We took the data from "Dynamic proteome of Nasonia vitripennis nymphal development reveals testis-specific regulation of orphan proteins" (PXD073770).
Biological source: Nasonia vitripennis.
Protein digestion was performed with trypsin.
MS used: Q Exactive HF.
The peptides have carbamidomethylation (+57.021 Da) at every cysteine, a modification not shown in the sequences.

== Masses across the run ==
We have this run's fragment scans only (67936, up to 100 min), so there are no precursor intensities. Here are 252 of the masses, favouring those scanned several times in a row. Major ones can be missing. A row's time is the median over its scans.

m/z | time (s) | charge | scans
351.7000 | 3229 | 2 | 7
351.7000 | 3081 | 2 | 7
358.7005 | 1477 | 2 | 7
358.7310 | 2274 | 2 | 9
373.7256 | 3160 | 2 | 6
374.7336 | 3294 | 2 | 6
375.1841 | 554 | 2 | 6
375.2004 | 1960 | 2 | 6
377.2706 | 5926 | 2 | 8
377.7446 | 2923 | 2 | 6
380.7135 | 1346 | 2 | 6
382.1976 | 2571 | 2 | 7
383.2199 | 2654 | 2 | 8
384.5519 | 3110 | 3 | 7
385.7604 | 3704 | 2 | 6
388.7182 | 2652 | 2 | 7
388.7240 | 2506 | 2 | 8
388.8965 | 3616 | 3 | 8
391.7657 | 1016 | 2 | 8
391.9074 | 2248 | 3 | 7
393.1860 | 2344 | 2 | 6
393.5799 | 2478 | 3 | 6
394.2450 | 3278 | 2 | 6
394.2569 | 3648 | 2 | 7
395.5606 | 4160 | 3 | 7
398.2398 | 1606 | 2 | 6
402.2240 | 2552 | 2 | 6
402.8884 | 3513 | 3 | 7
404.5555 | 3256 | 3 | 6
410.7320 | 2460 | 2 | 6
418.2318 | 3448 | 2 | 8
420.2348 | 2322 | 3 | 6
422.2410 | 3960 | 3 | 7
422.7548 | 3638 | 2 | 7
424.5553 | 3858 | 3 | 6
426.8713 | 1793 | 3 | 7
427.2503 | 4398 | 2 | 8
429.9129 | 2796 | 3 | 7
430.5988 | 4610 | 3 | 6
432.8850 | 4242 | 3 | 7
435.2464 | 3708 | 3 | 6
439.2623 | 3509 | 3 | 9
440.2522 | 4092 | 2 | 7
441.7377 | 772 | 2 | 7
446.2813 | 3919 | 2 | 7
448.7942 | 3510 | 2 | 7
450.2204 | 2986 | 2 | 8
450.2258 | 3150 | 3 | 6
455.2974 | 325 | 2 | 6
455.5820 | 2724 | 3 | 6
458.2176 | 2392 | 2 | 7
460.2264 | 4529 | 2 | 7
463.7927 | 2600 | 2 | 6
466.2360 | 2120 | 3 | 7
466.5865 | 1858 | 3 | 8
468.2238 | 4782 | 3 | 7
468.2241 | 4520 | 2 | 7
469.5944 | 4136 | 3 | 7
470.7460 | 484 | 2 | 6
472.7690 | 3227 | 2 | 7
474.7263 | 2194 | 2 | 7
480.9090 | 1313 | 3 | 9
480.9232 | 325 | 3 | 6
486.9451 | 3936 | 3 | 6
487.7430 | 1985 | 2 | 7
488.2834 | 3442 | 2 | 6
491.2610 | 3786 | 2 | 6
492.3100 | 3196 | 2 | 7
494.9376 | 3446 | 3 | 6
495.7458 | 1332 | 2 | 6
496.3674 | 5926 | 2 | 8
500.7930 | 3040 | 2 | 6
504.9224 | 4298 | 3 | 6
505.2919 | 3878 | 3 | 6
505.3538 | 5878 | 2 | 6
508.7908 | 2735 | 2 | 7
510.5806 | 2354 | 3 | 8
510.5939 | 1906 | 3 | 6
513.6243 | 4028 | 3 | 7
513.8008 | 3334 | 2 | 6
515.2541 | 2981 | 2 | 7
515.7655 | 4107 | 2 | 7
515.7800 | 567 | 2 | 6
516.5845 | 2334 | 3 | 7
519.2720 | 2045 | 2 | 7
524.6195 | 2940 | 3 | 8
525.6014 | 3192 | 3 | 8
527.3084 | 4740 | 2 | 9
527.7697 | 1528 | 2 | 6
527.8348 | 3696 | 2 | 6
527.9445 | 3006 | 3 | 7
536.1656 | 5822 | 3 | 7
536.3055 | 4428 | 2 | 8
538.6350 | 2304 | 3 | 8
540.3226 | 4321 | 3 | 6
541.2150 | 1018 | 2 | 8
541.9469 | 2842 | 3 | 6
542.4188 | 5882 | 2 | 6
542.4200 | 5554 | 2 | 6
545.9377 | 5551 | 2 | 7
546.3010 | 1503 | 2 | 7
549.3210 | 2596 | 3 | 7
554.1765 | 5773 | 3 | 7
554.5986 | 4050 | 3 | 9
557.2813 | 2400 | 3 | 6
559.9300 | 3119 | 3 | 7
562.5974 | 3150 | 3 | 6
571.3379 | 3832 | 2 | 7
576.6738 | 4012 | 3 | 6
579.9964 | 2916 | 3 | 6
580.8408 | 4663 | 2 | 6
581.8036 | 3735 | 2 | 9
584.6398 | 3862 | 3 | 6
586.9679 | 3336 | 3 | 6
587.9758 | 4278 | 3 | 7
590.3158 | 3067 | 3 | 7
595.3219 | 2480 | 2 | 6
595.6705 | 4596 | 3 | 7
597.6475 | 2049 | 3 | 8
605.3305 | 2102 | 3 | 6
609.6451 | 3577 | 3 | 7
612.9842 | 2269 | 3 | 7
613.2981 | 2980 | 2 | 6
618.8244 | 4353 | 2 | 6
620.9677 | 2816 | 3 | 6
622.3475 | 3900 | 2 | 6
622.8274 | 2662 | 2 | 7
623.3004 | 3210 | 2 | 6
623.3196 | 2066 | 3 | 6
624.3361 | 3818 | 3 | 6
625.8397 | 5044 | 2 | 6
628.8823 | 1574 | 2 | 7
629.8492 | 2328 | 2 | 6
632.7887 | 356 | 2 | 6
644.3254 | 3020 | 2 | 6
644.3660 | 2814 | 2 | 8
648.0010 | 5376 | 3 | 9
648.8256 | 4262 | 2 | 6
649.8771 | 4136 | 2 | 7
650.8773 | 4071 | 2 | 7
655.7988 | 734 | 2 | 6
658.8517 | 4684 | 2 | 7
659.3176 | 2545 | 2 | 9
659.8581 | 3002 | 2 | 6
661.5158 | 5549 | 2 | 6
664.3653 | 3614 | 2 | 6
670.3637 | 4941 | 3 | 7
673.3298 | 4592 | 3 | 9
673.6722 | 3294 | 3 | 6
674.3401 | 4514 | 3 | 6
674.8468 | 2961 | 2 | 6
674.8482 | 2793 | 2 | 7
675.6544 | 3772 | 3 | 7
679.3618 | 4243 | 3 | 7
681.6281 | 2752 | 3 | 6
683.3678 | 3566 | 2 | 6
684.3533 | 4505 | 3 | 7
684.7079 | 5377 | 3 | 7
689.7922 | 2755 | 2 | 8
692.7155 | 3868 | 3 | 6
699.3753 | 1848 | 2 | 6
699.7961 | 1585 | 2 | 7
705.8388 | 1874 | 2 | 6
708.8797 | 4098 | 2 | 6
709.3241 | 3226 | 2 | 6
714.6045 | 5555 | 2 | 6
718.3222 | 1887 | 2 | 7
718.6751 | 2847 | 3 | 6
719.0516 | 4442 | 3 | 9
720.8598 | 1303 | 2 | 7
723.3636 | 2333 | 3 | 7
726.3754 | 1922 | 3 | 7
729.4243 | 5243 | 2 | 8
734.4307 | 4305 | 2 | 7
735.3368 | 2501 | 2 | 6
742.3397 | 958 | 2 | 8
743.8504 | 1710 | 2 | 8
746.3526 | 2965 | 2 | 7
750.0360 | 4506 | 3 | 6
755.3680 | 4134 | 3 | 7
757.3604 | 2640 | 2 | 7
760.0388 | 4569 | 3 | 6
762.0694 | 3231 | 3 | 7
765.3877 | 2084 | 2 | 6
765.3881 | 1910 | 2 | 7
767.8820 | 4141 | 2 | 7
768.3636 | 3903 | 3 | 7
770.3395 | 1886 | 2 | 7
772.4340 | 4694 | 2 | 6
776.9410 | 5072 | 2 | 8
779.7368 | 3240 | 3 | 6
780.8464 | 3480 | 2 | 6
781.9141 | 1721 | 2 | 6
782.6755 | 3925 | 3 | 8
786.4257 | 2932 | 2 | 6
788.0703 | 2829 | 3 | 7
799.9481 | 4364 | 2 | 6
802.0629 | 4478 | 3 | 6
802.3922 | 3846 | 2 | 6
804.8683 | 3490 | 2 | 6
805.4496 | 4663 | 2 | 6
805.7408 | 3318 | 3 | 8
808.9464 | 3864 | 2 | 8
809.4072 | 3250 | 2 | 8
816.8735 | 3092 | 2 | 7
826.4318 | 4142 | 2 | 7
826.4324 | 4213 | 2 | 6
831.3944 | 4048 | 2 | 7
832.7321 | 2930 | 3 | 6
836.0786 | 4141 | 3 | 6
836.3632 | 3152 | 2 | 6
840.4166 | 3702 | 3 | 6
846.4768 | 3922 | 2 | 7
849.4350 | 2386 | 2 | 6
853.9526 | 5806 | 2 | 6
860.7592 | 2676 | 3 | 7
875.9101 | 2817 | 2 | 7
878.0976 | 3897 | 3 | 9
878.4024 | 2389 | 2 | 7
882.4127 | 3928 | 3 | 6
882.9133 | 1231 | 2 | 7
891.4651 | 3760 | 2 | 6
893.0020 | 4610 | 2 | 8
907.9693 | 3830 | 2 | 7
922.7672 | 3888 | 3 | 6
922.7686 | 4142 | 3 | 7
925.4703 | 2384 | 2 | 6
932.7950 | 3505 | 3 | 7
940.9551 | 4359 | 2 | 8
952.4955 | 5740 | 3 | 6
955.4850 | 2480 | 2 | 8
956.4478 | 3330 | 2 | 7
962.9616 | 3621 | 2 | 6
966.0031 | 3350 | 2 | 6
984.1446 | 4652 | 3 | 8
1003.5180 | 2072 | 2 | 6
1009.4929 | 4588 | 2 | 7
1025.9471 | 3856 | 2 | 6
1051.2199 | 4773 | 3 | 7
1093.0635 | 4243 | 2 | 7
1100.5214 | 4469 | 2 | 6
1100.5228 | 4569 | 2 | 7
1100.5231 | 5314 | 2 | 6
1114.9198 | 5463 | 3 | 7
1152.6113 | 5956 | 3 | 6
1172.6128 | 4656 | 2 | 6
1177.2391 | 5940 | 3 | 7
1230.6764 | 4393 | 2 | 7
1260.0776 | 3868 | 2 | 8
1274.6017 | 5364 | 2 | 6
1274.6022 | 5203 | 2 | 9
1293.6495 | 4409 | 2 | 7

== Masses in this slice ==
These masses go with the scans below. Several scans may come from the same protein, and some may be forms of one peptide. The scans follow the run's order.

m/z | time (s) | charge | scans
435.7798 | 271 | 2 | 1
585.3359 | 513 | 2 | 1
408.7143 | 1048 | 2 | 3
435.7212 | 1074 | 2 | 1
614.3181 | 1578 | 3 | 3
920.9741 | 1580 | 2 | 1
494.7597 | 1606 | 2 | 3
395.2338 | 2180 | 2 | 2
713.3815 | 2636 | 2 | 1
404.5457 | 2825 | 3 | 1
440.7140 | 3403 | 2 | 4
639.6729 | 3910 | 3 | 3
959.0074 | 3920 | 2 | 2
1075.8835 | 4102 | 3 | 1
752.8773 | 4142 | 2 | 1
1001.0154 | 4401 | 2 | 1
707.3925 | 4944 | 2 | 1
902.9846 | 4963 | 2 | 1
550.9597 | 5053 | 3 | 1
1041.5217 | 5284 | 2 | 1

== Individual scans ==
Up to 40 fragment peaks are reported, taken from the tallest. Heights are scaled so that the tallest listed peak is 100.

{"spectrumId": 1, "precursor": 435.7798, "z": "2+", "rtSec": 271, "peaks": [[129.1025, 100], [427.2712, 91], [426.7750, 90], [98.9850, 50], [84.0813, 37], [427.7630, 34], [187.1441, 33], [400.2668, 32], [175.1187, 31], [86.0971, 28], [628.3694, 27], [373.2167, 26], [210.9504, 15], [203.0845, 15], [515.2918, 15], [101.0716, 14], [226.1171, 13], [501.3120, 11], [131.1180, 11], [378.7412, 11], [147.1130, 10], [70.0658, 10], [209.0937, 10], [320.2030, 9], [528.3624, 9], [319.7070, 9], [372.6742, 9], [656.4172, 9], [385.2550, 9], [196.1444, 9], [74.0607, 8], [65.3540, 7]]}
Fragment annotation: 175.1187 y1, 400.2668 y3, 528.3624 y4, 656.4172 y5, 385.2550 y6(2+), 320.2030 y5-NH3(2+), 74.0607 a1, 187.1441 a2, 426.7750 prec-H2O(2+), 427.2712 prec-NH3(2+), 70.0658 imm. P, 84.0813 imm. K-NH3, 86.0971 imm. L/I, 101.0716 imm. Q
Sequence: TLQKPKR
Assignment confidence: 0.85

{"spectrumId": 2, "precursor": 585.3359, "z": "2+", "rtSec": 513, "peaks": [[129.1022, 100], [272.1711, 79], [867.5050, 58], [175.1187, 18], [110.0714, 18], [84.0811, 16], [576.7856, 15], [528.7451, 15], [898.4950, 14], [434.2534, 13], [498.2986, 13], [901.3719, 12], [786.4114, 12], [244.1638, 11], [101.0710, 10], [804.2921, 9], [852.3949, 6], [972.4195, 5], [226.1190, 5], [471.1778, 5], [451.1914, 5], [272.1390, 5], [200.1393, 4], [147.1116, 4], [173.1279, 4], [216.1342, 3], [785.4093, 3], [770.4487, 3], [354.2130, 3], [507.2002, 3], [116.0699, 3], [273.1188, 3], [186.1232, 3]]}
Fragment annotation: 175.1187 y1, 272.1711 y2, 770.4487 y6, 867.5050 y7, 434.2534 y7(2+), 498.2986 y8(2+), 898.4950 b8, 216.1342 int SK, 226.1190 int PQ, 354.2130 int KPQ, 84.0811 imm. K-NH3, 101.0710 imm. Q
Sequence: SSKPQKLEPR
Assignment confidence: 0.85

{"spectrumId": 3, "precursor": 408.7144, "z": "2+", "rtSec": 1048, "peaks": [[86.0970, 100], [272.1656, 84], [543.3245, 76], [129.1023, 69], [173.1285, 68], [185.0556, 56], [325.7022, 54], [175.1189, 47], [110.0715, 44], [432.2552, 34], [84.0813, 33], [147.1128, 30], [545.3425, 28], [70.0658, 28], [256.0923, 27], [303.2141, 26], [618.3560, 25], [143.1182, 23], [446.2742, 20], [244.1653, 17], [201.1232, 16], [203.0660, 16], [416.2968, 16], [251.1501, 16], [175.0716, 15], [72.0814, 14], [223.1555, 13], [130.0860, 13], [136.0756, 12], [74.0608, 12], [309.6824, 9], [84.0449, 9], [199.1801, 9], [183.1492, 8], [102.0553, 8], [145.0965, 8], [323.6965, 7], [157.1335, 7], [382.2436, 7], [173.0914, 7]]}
Fragment annotation: 175.1189 y1, 446.2742 y4, 543.3245 y5, 272.1656 y5(2+), 203.0660 b2, 185.0556 b2-H2O, 256.0923 b3-H2O, 175.0716 a2, 70.0658 imm. P, 74.0608 imm. T, 86.0970 imm. L/I
Sequence: DSAPGTIR
Assignment confidence: 0.99

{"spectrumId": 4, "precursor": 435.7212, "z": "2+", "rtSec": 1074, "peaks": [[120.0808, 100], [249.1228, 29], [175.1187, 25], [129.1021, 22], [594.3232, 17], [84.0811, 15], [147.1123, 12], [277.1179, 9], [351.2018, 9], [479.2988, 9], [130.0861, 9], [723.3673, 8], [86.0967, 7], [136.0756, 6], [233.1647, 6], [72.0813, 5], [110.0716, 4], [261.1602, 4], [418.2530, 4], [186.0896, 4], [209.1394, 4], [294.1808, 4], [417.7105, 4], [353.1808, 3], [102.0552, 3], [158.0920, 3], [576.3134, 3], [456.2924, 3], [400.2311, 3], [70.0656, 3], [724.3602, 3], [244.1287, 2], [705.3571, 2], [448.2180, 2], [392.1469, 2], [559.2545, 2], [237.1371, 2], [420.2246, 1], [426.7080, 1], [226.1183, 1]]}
Fragment annotation: 147.1123 y1, 294.1808 y2, 351.2018 y3, 479.2988 y4, 594.3232 y5, 723.3673 y6, 277.1179 b2, 392.1469 b3, 129.1021 y1-H2O, 130.0861 y1-NH3, 576.3134 y5-H2O, 705.3571 y6-H2O, 353.1808 y6-H2O(2+), 559.2545 b5-H2O, 249.1228 a2, 244.1287 int DK, 448.2180 int DKGF, 84.0811 imm. K-NH3, 102.0552 imm. E, 120.0808 imm. F
Sequence: FEDKGFK
Assignment confidence: 0.99

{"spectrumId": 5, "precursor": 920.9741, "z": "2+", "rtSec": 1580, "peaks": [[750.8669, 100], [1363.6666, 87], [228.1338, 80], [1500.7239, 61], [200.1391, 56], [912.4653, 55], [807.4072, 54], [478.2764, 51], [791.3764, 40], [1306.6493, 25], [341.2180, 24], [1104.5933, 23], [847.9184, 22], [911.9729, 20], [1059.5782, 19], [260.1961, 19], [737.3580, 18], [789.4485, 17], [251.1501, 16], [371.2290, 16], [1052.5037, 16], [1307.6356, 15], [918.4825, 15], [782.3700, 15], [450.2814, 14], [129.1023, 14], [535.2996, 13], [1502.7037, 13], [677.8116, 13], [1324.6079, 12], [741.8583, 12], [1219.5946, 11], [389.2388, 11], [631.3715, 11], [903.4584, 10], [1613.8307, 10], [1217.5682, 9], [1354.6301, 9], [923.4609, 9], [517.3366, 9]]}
Fragment annotation: 260.1961 y2, 389.2388 y3, 517.3366 y4, 631.3715 y5, 789.4485 y7, 918.4825 y8, 1104.5933 y10, 1306.6493 y12, 1363.6666 y13, 1500.7239 y14, 750.8669 y14(2+), 1613.8307 y15, 807.4072 y15(2+), 228.1338 b2, 341.2180 b3, 478.2764 b4, 535.2996 b5, 737.3580 b7, 923.4609 b9, 1052.5037 b10, 1324.6079 b13, 791.3764 b15(2+), 847.9184 b16(2+), 129.1023 y1-H2O, 371.2290 y3-H2O, 741.8583 y14-H2O(2+), 782.3700 b15-H2O(2+), 200.1391 a2, 450.2814 a4, 911.9729 prec-H2O(2+), 912.4653 prec-NH3(2+), 251.1501 int IH
Sequence: NIIHGSDSVESANKEIK
Assignment confidence: 0.99

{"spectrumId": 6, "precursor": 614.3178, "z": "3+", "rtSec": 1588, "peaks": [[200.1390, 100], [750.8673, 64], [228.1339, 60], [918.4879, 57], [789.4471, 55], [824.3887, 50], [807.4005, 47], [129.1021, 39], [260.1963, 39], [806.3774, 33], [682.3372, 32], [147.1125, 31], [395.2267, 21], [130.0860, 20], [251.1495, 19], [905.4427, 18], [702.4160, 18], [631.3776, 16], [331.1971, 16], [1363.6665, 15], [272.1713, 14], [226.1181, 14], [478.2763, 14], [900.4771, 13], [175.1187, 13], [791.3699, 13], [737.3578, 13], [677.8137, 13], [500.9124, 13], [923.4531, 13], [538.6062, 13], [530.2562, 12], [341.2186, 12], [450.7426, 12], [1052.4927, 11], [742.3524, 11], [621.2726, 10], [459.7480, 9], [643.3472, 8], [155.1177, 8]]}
The same neutral mass as scan 5, in a different charge state and at about the same time. Recurring here: that scan's b10, b15(2+), y2, y5, y7, y8, y13 and y14(2+).
Fragment annotation: 147.1125 y1, 260.1963 y2, 631.3776 y5, 702.4160 y6, 789.4471 y7, 395.2267 y7(2+), 918.4879 y8, 459.7480 y8(2+), 1363.6665 y13, 682.3372 y13(2+), 750.8673 y14(2+), 500.9124 y14(3+), 538.6062 y15(3+), 228.1339 b2, 341.2186 b3, 478.2763 b4, 737.3578 b7, 824.3887 b8, 923.4531 b9, 1052.4927 b10, 791.3699 b15(2+), 129.1021 y1-H2O, 130.0860 y1-NH3, 900.4771 y8-H2O, 450.7426 y8-H2O(2+), 742.3524 y14-NH3(2+), 806.3774 b8-H2O, 905.4427 b9-H2O, 200.1390 a2, 251.1495 int IH
Sequence: NIIHGSDSVESANKEIK
Assignment confidence: 0.99

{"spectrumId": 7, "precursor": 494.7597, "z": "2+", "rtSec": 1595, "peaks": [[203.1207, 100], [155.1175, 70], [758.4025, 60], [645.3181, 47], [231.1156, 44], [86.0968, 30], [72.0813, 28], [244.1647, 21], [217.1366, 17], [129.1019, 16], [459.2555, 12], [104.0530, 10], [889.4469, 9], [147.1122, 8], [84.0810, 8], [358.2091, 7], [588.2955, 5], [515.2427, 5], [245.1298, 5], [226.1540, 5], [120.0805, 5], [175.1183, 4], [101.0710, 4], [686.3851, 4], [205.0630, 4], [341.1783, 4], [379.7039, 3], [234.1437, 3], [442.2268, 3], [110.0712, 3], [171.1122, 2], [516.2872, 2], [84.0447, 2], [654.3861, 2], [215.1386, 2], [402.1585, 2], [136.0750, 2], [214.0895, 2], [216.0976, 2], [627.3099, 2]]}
Fragment annotation: 147.1122 y1, 244.1647 y2, 358.2091 y3, 459.2555 y4, 588.2955 y5, 645.3181 y6, 758.4025 y7, 379.7039 y7(2+), 889.4469 y8, 231.1156 b2, 129.1019 y1-H2O, 226.1540 y2-H2O, 341.1783 y3-NH3, 442.2268 y4-NH3, 627.3099 y6-H2O, 203.1207 a2, 171.1122 int LG, 216.0976 int TN, 217.1366 int ML-CO, 245.1298 int ML, 402.1585 int GETN, 72.0813 imm. V, 84.0447 imm. E-H2O, 84.0810 imm. K-NH3, 86.0968 imm. L/I, 104.0530 imm. M
Sequence: VMLGETNPK
Assignment confidence: 0.99

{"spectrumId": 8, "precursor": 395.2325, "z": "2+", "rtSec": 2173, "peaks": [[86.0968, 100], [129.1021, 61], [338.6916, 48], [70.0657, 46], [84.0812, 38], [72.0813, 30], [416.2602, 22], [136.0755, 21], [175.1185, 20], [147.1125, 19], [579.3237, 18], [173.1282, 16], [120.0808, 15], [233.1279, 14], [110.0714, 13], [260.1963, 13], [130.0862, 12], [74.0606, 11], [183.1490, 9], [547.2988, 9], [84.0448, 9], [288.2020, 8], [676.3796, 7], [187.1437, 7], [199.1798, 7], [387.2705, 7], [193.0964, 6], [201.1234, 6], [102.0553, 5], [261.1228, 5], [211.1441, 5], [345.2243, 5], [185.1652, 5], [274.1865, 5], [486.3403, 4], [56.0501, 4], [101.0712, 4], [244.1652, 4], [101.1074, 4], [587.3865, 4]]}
Fragment annotation: 175.1185 y1, 288.2020 y2, 345.2243 y3, 416.2602 y4, 579.3237 y5, 676.3796 y6, 338.6916 y6(2+), 211.1441 b2, 183.1490 a2, 233.1279 int PY-CO, 261.1228 int PY, 70.0657 imm. P, 86.0968 imm. L/I, 136.0755 imm. Y
Sequence: IPYAGIR
Assignment confidence: 0.90

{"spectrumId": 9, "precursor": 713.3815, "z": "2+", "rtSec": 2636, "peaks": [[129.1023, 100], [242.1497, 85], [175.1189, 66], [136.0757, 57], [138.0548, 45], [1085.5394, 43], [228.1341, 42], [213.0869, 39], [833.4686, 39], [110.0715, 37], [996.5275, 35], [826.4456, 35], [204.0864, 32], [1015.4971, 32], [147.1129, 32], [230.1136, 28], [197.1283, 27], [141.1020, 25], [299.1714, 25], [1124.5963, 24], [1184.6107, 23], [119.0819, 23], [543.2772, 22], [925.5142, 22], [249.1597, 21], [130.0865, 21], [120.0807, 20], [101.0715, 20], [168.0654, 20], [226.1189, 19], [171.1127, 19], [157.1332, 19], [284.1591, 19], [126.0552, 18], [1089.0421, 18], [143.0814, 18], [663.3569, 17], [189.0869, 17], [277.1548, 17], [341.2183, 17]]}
Fragment annotation: 147.1129 y1, 826.4456 y8, 925.5142 y9, 1085.5394 y10, 543.2772 y10(2+), 1184.6107 y11, 143.0814 b2, 242.1497 b3, 341.2183 b4, 129.1023 y1-H2O, 130.0865 y1-NH3, 110.0715 imm. H
Sequence: AAVVCVLGHVDTGK
Assignment confidence: 0.90

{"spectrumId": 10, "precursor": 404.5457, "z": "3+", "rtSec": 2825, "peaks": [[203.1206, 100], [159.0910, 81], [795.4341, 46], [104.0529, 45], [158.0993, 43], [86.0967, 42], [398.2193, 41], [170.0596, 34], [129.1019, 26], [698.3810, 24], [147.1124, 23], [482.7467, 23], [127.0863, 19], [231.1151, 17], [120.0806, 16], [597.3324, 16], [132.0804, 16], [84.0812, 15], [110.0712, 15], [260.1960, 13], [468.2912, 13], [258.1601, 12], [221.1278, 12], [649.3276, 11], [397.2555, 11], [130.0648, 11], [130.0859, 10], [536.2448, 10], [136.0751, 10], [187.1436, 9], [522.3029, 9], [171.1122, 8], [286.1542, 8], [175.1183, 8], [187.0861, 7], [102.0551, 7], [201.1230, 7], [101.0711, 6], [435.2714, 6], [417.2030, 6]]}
Fragment annotation: 147.1124 y1, 260.1960 y2, 397.2555 y3, 468.2912 y4, 597.3324 y5, 698.3810 y6, 795.4341 y7, 398.2193 y7(2+), 231.1151 b2, 129.1019 y1-H2O, 130.0859 y1-NH3, 482.7467 y8-NH3(2+), 203.1206 a2, 258.1601 int VW-CO, 286.1542 int VW, 536.2448 int PTEAH, 649.3276 int PTEAHL, 84.0812 imm. K-NH3, 86.0967 imm. L/I, 102.0551 imm. E, 104.0529 imm. M, 110.0712 imm. H, 159.0910 imm. W
Sequence: MVWPTEAHLK
Assignment confidence: 0.99

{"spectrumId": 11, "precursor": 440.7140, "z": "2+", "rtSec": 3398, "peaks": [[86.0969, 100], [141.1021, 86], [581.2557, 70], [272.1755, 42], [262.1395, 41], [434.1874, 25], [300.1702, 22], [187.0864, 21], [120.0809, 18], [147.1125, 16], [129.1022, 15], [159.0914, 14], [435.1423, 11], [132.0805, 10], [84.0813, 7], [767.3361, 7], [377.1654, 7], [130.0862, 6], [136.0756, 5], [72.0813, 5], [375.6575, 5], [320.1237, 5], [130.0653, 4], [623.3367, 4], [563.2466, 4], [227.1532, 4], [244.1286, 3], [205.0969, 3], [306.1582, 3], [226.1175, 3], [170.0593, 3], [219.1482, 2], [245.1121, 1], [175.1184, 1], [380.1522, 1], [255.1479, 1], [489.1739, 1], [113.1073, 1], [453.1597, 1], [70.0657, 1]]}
Fragment annotation: 147.1125 y1, 262.1395 y2, 377.1654 y3, 434.1874 y4, 581.2557 y5, 767.3361 y6, 300.1702 b2, 129.1022 y1-H2O, 130.0862 y1-NH3, 244.1286 y2-H2O, 245.1121 y2-NH3, 563.2466 y5-H2O, 375.6575 y6-NH3(2+), 272.1755 a2, 205.0969 int FG, 320.1237 int FGD, 84.0813 imm. K-NH3, 86.0969 imm. L/I, 120.0809 imm. F, 159.0914 imm. W
Sequence: LWFGDDK
Assignment confidence: 0.99

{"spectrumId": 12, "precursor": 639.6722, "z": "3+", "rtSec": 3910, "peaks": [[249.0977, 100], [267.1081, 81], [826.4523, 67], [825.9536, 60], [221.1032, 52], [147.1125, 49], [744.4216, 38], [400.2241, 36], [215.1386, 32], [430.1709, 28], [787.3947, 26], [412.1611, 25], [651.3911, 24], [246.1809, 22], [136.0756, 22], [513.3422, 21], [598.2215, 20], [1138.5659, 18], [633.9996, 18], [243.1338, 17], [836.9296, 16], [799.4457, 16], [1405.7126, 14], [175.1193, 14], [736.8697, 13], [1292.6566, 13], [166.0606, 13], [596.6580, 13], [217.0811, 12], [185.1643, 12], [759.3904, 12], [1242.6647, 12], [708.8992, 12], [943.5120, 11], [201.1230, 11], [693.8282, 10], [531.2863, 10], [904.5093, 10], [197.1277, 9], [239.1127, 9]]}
Fragment annotation: 147.1125 y1, 246.1809 y2, 513.3422 y5, 651.3911 y12(2+), 708.8992 y13(2+), 744.4216 y14(2+), 825.9536 y15(2+), 596.6580 y16(3+), 267.1081 b2, 430.1709 b3, 249.0977 b2-H2O, 412.1611 b3-H2O, 598.2215 b5-H2O, 693.8282 b12-H2O(2+), 239.1127 a2, 633.9996 prec-NH3(3+), 136.0756 imm. Y, 826.4523 y15(2+) iso1
Sequence: EHYADLAGRPFFPGLVK
Assignment confidence: 0.90

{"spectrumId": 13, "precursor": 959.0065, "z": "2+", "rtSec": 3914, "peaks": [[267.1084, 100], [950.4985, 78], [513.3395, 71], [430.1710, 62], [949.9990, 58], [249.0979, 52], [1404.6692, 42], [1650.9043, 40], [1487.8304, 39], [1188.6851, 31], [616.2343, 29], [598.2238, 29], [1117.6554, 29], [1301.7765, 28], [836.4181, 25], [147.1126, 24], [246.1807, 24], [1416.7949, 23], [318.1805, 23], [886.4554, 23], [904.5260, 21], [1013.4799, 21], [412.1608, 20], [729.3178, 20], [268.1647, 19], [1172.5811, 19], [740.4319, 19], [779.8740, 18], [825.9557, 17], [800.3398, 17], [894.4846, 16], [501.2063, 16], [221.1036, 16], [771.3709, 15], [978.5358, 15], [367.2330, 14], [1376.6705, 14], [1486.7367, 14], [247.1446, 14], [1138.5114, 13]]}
Same neutral mass as scan 12, at another charge and at about the same time. Shared peaks include scan 12's b2, b3, y1, y2, y5 and y15(2+).
Fragment annotation: 147.1126 y1, 246.1807 y2, 513.3395 y5, 904.5260 y8, 1117.6554 y10, 1188.6851 y11, 1301.7765 y12, 1416.7949 y13, 1487.8304 y14, 1650.9043 y15, 825.9557 y15(2+), 894.4846 y16(2+), 267.1084 b2, 430.1710 b3, 501.2063 b4, 616.2343 b5, 729.3178 b6, 1013.4799 b9, 1404.6692 b12, 779.8740 b14(2+), 836.4181 b15(2+), 249.0979 b2-H2O, 412.1608 b3-H2O, 598.2238 b5-H2O, 771.3709 b14-NH3(2+), 1376.6705 a12, 949.9990 prec-H2O(2+), 950.4985 prec-NH3(2+), 268.1647 int PGL, 367.2330 int PGLV
Sequence: EHYADLAGRPFFPGLVK
Assignment confidence: 0.99

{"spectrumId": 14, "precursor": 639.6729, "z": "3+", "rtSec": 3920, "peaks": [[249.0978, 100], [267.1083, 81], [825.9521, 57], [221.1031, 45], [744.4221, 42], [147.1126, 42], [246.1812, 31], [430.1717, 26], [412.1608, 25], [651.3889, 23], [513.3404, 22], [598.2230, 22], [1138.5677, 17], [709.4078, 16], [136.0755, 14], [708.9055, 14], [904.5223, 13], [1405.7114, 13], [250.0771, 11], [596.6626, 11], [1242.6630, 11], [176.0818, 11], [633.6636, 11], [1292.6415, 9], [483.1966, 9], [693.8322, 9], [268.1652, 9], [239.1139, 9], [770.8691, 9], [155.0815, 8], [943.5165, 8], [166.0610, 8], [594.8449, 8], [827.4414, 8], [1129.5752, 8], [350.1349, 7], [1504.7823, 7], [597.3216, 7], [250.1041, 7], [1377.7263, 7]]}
The same neutral mass as scan 13, at another charge and at about the same time. Recurring here: that scan's b2, b3, y1, y2, y5, y8 and y15(2+).
Fragment annotation: 147.1126 y1, 246.1812 y2, 513.3404 y5, 904.5223 y8, 594.8449 y11(2+), 651.3889 y12(2+), 708.9055 y13(2+), 744.4221 y14(2+), 825.9521 y15(2+), 267.1083 b2, 430.1717 b3, 249.0978 b2-H2O, 412.1608 b3-H2O, 483.1966 b4-H2O, 598.2230 b5-H2O, 693.8322 b12-H2O(2+), 770.8691 b14-H2O(2+), 239.1139 a2, 633.6636 prec-H2O(3+), 155.0815 int PG, 268.1652 int PGL, 350.1349 int YAD, 136.0755 imm. Y, 709.4078 y13(2+) iso1
Sequence: EHYADLAGRPFFPGLVK
Assignment confidence: 0.99

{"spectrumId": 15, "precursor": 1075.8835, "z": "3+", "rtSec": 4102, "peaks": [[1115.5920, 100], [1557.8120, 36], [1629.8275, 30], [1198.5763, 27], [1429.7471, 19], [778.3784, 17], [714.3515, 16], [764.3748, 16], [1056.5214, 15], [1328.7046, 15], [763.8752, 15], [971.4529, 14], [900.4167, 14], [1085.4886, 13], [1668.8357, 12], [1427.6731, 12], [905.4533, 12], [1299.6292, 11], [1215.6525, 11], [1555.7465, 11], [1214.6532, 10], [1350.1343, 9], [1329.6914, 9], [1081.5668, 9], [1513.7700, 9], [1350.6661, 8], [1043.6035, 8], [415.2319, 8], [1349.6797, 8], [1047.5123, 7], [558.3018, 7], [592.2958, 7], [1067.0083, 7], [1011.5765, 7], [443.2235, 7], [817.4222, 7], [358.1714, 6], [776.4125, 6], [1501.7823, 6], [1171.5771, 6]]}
Fragment annotation: 592.2958 y5, 776.4125 y7, 905.4533 y8, 1115.5920 y10, 558.3018 y10(2+), 1214.6532 y11, 1328.7046 y12, 1429.7471 y13, 1557.8120 y15, 714.3515 b6, 900.4167 b8, 971.4529 b9, 1085.4886 b11, 1198.5763 b12, 1299.6292 b13, 1427.6731 b14, 1555.7465 b15, 778.3784 b15(2+), 1668.8357 b16, 1047.5123 b21-NH3(2+), 358.1714 int TQQ, 443.2235 int TNVQ, 1215.6525 y11 iso1
Sequence: RTNVQDGEAGGITQQIGATNVPIEAIQESTK
Assignment confidence: 0.99

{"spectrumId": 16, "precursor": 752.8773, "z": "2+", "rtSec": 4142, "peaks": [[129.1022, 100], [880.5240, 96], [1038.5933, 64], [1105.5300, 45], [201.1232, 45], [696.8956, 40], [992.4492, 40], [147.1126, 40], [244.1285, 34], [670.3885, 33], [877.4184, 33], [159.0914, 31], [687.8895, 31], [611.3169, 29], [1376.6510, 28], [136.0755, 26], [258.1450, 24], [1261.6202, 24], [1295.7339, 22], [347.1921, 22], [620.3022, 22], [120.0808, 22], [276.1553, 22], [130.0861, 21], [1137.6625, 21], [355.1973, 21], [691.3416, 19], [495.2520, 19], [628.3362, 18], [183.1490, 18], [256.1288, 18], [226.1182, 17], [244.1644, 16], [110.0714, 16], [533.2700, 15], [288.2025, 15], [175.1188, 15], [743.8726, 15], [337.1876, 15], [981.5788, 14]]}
Fragment annotation: 147.1126 y1, 276.1553 y2, 347.1921 y3, 533.2700 y4, 620.3022 y5, 691.3416 y6, 877.4184 y7, 992.4492 y8, 1105.5300 y9, 1261.6202 y11, 1376.6510 y12, 244.1285 b2, 628.3362 b6, 129.1022 y1-H2O, 130.0861 y1-NH3, 258.1450 y2-H2O, 226.1182 b2-H2O, 743.8726 prec-H2O(2+), 159.0914 imm. W
Sequence: KDGVIDWASWAEK
Assignment confidence: 0.99
Further peaks fit a co-eluting peptide: IPGTVGTPLPGVEIR [z=2] - 175.1188 y1, 288.2025 y2, 670.3885 y6, 880.5240 y8, 1038.5933 y10, 1137.6625 y11, 1295.7339 y13

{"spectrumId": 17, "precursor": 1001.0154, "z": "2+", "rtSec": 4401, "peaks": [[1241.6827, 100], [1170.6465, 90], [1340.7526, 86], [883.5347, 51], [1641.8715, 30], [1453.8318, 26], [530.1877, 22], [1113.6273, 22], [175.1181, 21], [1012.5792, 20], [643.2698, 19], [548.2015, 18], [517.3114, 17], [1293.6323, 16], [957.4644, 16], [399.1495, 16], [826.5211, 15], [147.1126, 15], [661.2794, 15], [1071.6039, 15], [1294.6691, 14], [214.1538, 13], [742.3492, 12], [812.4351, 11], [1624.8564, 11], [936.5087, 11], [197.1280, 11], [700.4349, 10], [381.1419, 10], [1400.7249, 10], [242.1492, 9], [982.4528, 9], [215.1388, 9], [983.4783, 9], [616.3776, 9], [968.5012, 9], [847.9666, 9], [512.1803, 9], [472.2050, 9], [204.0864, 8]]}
Fragment annotation: 175.1181 y1, 517.3114 y4, 616.3776 y5, 826.5211 y7, 883.5347 y8, 1012.5792 y9, 1113.6273 y10, 1170.6465 y11, 1241.6827 y12, 1340.7526 y13, 1453.8318 y14, 548.2015 b5, 661.2794 b6, 399.1495 b4-H2O, 530.1877 b5-H2O, 643.2698 b6-H2O, 742.3492 b7-H2O, 214.1538 int QI-CO, 242.1492 int QI
Sequence: EGETMIVAGTEGPIVTQIR
Assignment confidence: 0.99

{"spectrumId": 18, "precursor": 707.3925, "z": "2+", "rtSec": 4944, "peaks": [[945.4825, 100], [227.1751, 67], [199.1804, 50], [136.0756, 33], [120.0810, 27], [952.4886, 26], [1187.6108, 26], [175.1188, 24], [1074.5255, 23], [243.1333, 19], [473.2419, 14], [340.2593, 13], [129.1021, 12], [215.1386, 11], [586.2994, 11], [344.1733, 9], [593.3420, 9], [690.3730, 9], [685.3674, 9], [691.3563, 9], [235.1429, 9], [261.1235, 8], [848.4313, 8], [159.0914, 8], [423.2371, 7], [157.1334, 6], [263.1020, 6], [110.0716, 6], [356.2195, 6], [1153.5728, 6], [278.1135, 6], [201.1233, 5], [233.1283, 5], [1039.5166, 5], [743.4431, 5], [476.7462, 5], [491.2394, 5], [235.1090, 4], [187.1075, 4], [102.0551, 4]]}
Fragment annotation: 175.1188 y1, 423.2371 y3, 586.2994 y4, 685.3674 y5, 848.4313 y6, 945.4825 y7, 473.2419 y7(2+), 1074.5255 y8, 1187.6108 y9, 227.1751 b2, 340.2593 b3, 199.1804 a2, 215.1386 int LE-CO, 233.1283 int PY-CO, 243.1333 int LE, 261.1235 int PY, 356.2195 int LLE, 102.0551 imm. E, 120.0810 imm. F, 136.0756 imm. Y
Sequence: LLLEPYVYTFR
Assignment confidence: 0.99

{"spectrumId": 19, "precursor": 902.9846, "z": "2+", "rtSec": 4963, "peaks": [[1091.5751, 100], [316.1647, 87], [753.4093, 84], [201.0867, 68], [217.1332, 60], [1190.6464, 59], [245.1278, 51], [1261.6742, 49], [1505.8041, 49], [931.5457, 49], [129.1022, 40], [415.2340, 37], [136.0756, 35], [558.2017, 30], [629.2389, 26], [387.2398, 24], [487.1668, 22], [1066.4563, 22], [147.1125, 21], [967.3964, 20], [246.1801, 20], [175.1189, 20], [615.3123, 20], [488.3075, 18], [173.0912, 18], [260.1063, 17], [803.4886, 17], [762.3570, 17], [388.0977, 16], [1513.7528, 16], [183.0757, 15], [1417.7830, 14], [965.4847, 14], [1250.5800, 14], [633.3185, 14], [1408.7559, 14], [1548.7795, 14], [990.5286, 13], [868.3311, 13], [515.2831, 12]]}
Fragment annotation: 147.1125 y1, 246.1801 y2, 488.3075 y4, 803.4886 y7, 931.5457 y9, 1091.5751 y10, 1190.6464 y11, 1261.6742 y12, 1408.7559 y13, 1505.8041 y14, 753.4093 y14(2+), 201.0867 b2, 615.3123 b6, 129.1022 y1-H2O, 183.0757 b2-H2O, 173.0912 a2, 217.1332 int PF-CO, 245.1278 int PF, 260.1063 int VC, 316.1647 int PFA, 415.2340 int AVPF
Sequence: EAVPFAVCGATTLLEVK
Assignment confidence: 0.90

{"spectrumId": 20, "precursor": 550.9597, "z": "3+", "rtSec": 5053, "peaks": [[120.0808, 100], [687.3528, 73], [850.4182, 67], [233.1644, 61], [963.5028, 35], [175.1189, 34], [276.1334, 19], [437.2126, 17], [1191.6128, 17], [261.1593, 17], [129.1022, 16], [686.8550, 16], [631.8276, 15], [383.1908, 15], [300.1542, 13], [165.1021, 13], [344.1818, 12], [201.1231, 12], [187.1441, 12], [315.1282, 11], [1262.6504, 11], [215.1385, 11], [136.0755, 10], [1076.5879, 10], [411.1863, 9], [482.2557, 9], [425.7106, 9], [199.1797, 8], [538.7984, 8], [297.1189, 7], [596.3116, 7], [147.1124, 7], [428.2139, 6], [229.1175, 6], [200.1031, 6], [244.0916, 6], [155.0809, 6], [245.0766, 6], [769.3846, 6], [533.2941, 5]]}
Fragment annotation: 175.1189 y1, 437.2126 y3, 687.3528 y5, 344.1818 y5(2+), 850.4182 y6, 425.7106 y6(2+), 963.5028 y7, 482.2557 y7(2+), 1076.5879 y8, 538.7984 y8(2+), 1191.6128 y9, 596.3116 y9(2+), 1262.6504 y10, 631.8276 y10(2+), 769.3846 y12(2+), 261.1593 b2, 686.8550 y11-H2O(2+), 233.1644 a2, 200.1031 int QA, 201.1231 int DI-CO, 229.1175 int DI, 276.1334 int FQ, 300.1542 int ADI, 315.1282 int QAD, 428.2139 int QADI, 120.0808 imm. F, 136.0755 imm. Y
Sequence: IFQADIIYHLFDR
Assignment confidence: 0.99

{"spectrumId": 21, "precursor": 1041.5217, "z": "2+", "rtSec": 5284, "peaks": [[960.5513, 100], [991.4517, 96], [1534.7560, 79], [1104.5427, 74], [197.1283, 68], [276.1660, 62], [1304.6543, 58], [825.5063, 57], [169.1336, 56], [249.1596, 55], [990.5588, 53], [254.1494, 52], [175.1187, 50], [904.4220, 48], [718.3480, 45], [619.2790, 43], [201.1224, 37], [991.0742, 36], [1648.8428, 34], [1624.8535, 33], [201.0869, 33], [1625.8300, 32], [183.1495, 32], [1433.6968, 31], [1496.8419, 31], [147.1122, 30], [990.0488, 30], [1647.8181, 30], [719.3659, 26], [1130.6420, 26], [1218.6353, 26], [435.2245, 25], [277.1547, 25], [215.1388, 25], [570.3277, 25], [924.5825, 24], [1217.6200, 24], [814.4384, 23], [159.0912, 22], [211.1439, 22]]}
Fragment annotation: 175.1187 y1, 276.1660 y2, 619.2790 y5, 718.3480 y6, 904.4220 y7, 991.4517 y8, 1104.5427 y9, 1217.6200 y10, 1304.6543 y11, 1433.6968 y12, 1534.7560 y13, 1647.8181 y14, 435.2245 b4, 254.1494 b3-H2O, 197.1283 int TL-H2O, 201.1224 int SL, 215.1388 int TL, 249.1596 int LY-CO, 277.1547 int LY, 159.0912 imm. W
Sequence: GTLYITESLLSWVNNDTR
Assignment confidence: 0.90

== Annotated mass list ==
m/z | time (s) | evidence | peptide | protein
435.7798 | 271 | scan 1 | TLQKPKR | -
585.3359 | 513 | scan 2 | SSKPQKLEPR | Eukaryotic translation initiation factor 5B (A0A7M7QB88)
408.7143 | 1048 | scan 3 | DSAPGTIR | Nucleoside diphosphate kinase (A0A7M7GFR3)
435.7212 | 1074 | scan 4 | FEDKGFK | Nucleoside diphosphate kinase (A0A7M7GFR3)
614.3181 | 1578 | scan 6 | NIIHGSDSVESANKEIK | Nucleoside diphosphate kinase (A0A7M7GFR3)
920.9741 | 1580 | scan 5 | NIIHGSDSVESANKEIK | Nucleoside diphosphate kinase (A0A7M7GFR3)
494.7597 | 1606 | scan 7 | VMLGETNPK | Nucleoside diphosphate kinase (A0A7M7GFR3)
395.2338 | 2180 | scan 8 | IPYAGIR | Eukaryotic translation initiation factor 5B (A0A7M7QB88)
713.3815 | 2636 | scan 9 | AAVVCVLGHVDTGK | Eukaryotic translation initiation factor 5B (A0A7M7QB88)
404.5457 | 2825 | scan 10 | MVWPTEAHLK | Nucleoside diphosphate kinase (A0A7M7GFR3)
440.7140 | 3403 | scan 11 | LWFGDDK | Nucleoside diphosphate kinase (A0A7M7GFR3)
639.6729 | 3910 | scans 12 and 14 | EHYADLAGRPFFPGLVK | Nucleoside diphosphate kinase (A0A7M7GFR3)
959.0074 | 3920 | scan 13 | EHYADLAGRPFFPGLVK | Nucleoside diphosphate kinase (A0A7M7GFR3)
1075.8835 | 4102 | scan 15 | RTNVQDGEAGGITQQIGATNVPIEAIQESTK | Eukaryotic translation initiation factor 5B (A0A7M7QB88)
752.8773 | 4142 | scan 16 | KDGVIDWASWAEK | Nucleoside diphosphate kinase (A0A7M7GFR3)
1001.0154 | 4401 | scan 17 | EGETMIVAGTEGPIVTQIR | Eukaryotic translation initiation factor 5B (A0A7M7QB88)
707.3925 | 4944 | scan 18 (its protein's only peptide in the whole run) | LLLEPYVYTFR | Uncharacterized protein (A0A7M7GHV8) (rests on one peptide)
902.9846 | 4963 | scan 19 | EAVPFAVCGATTLLEVK | Septin (A0A7M7M2C1)
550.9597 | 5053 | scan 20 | IFQADIIYHLFDR | Eukaryotic translation initiation factor 5B (A0A7M7QB88)
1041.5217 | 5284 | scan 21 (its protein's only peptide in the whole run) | GTLYITESLLSWVNNDTR | Methylosome subunit pICln (A0A7M7Q589) (rests on one peptide)

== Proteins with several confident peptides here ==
- Scans 2, 8, 9, 15, 17 and 20: 6 peptides of Eukaryotic translation initiation factor 5B (A0A7M7QB88). These scans cover residues 313-322, 761-774, 783-813, 1014-1032, 1133-1139 and 1186-1198 of its 1350 residues.
- Scans 3, 4, 5, 6, 7, 10, 11, 12, 13, 14 and 16: 8 peptides of Nucleoside diphosphate kinase (A0A7M7GFR3). These scans cover residues 109-115, 121-147, 170-186, 196-219 and 222-234 of its 238 residues.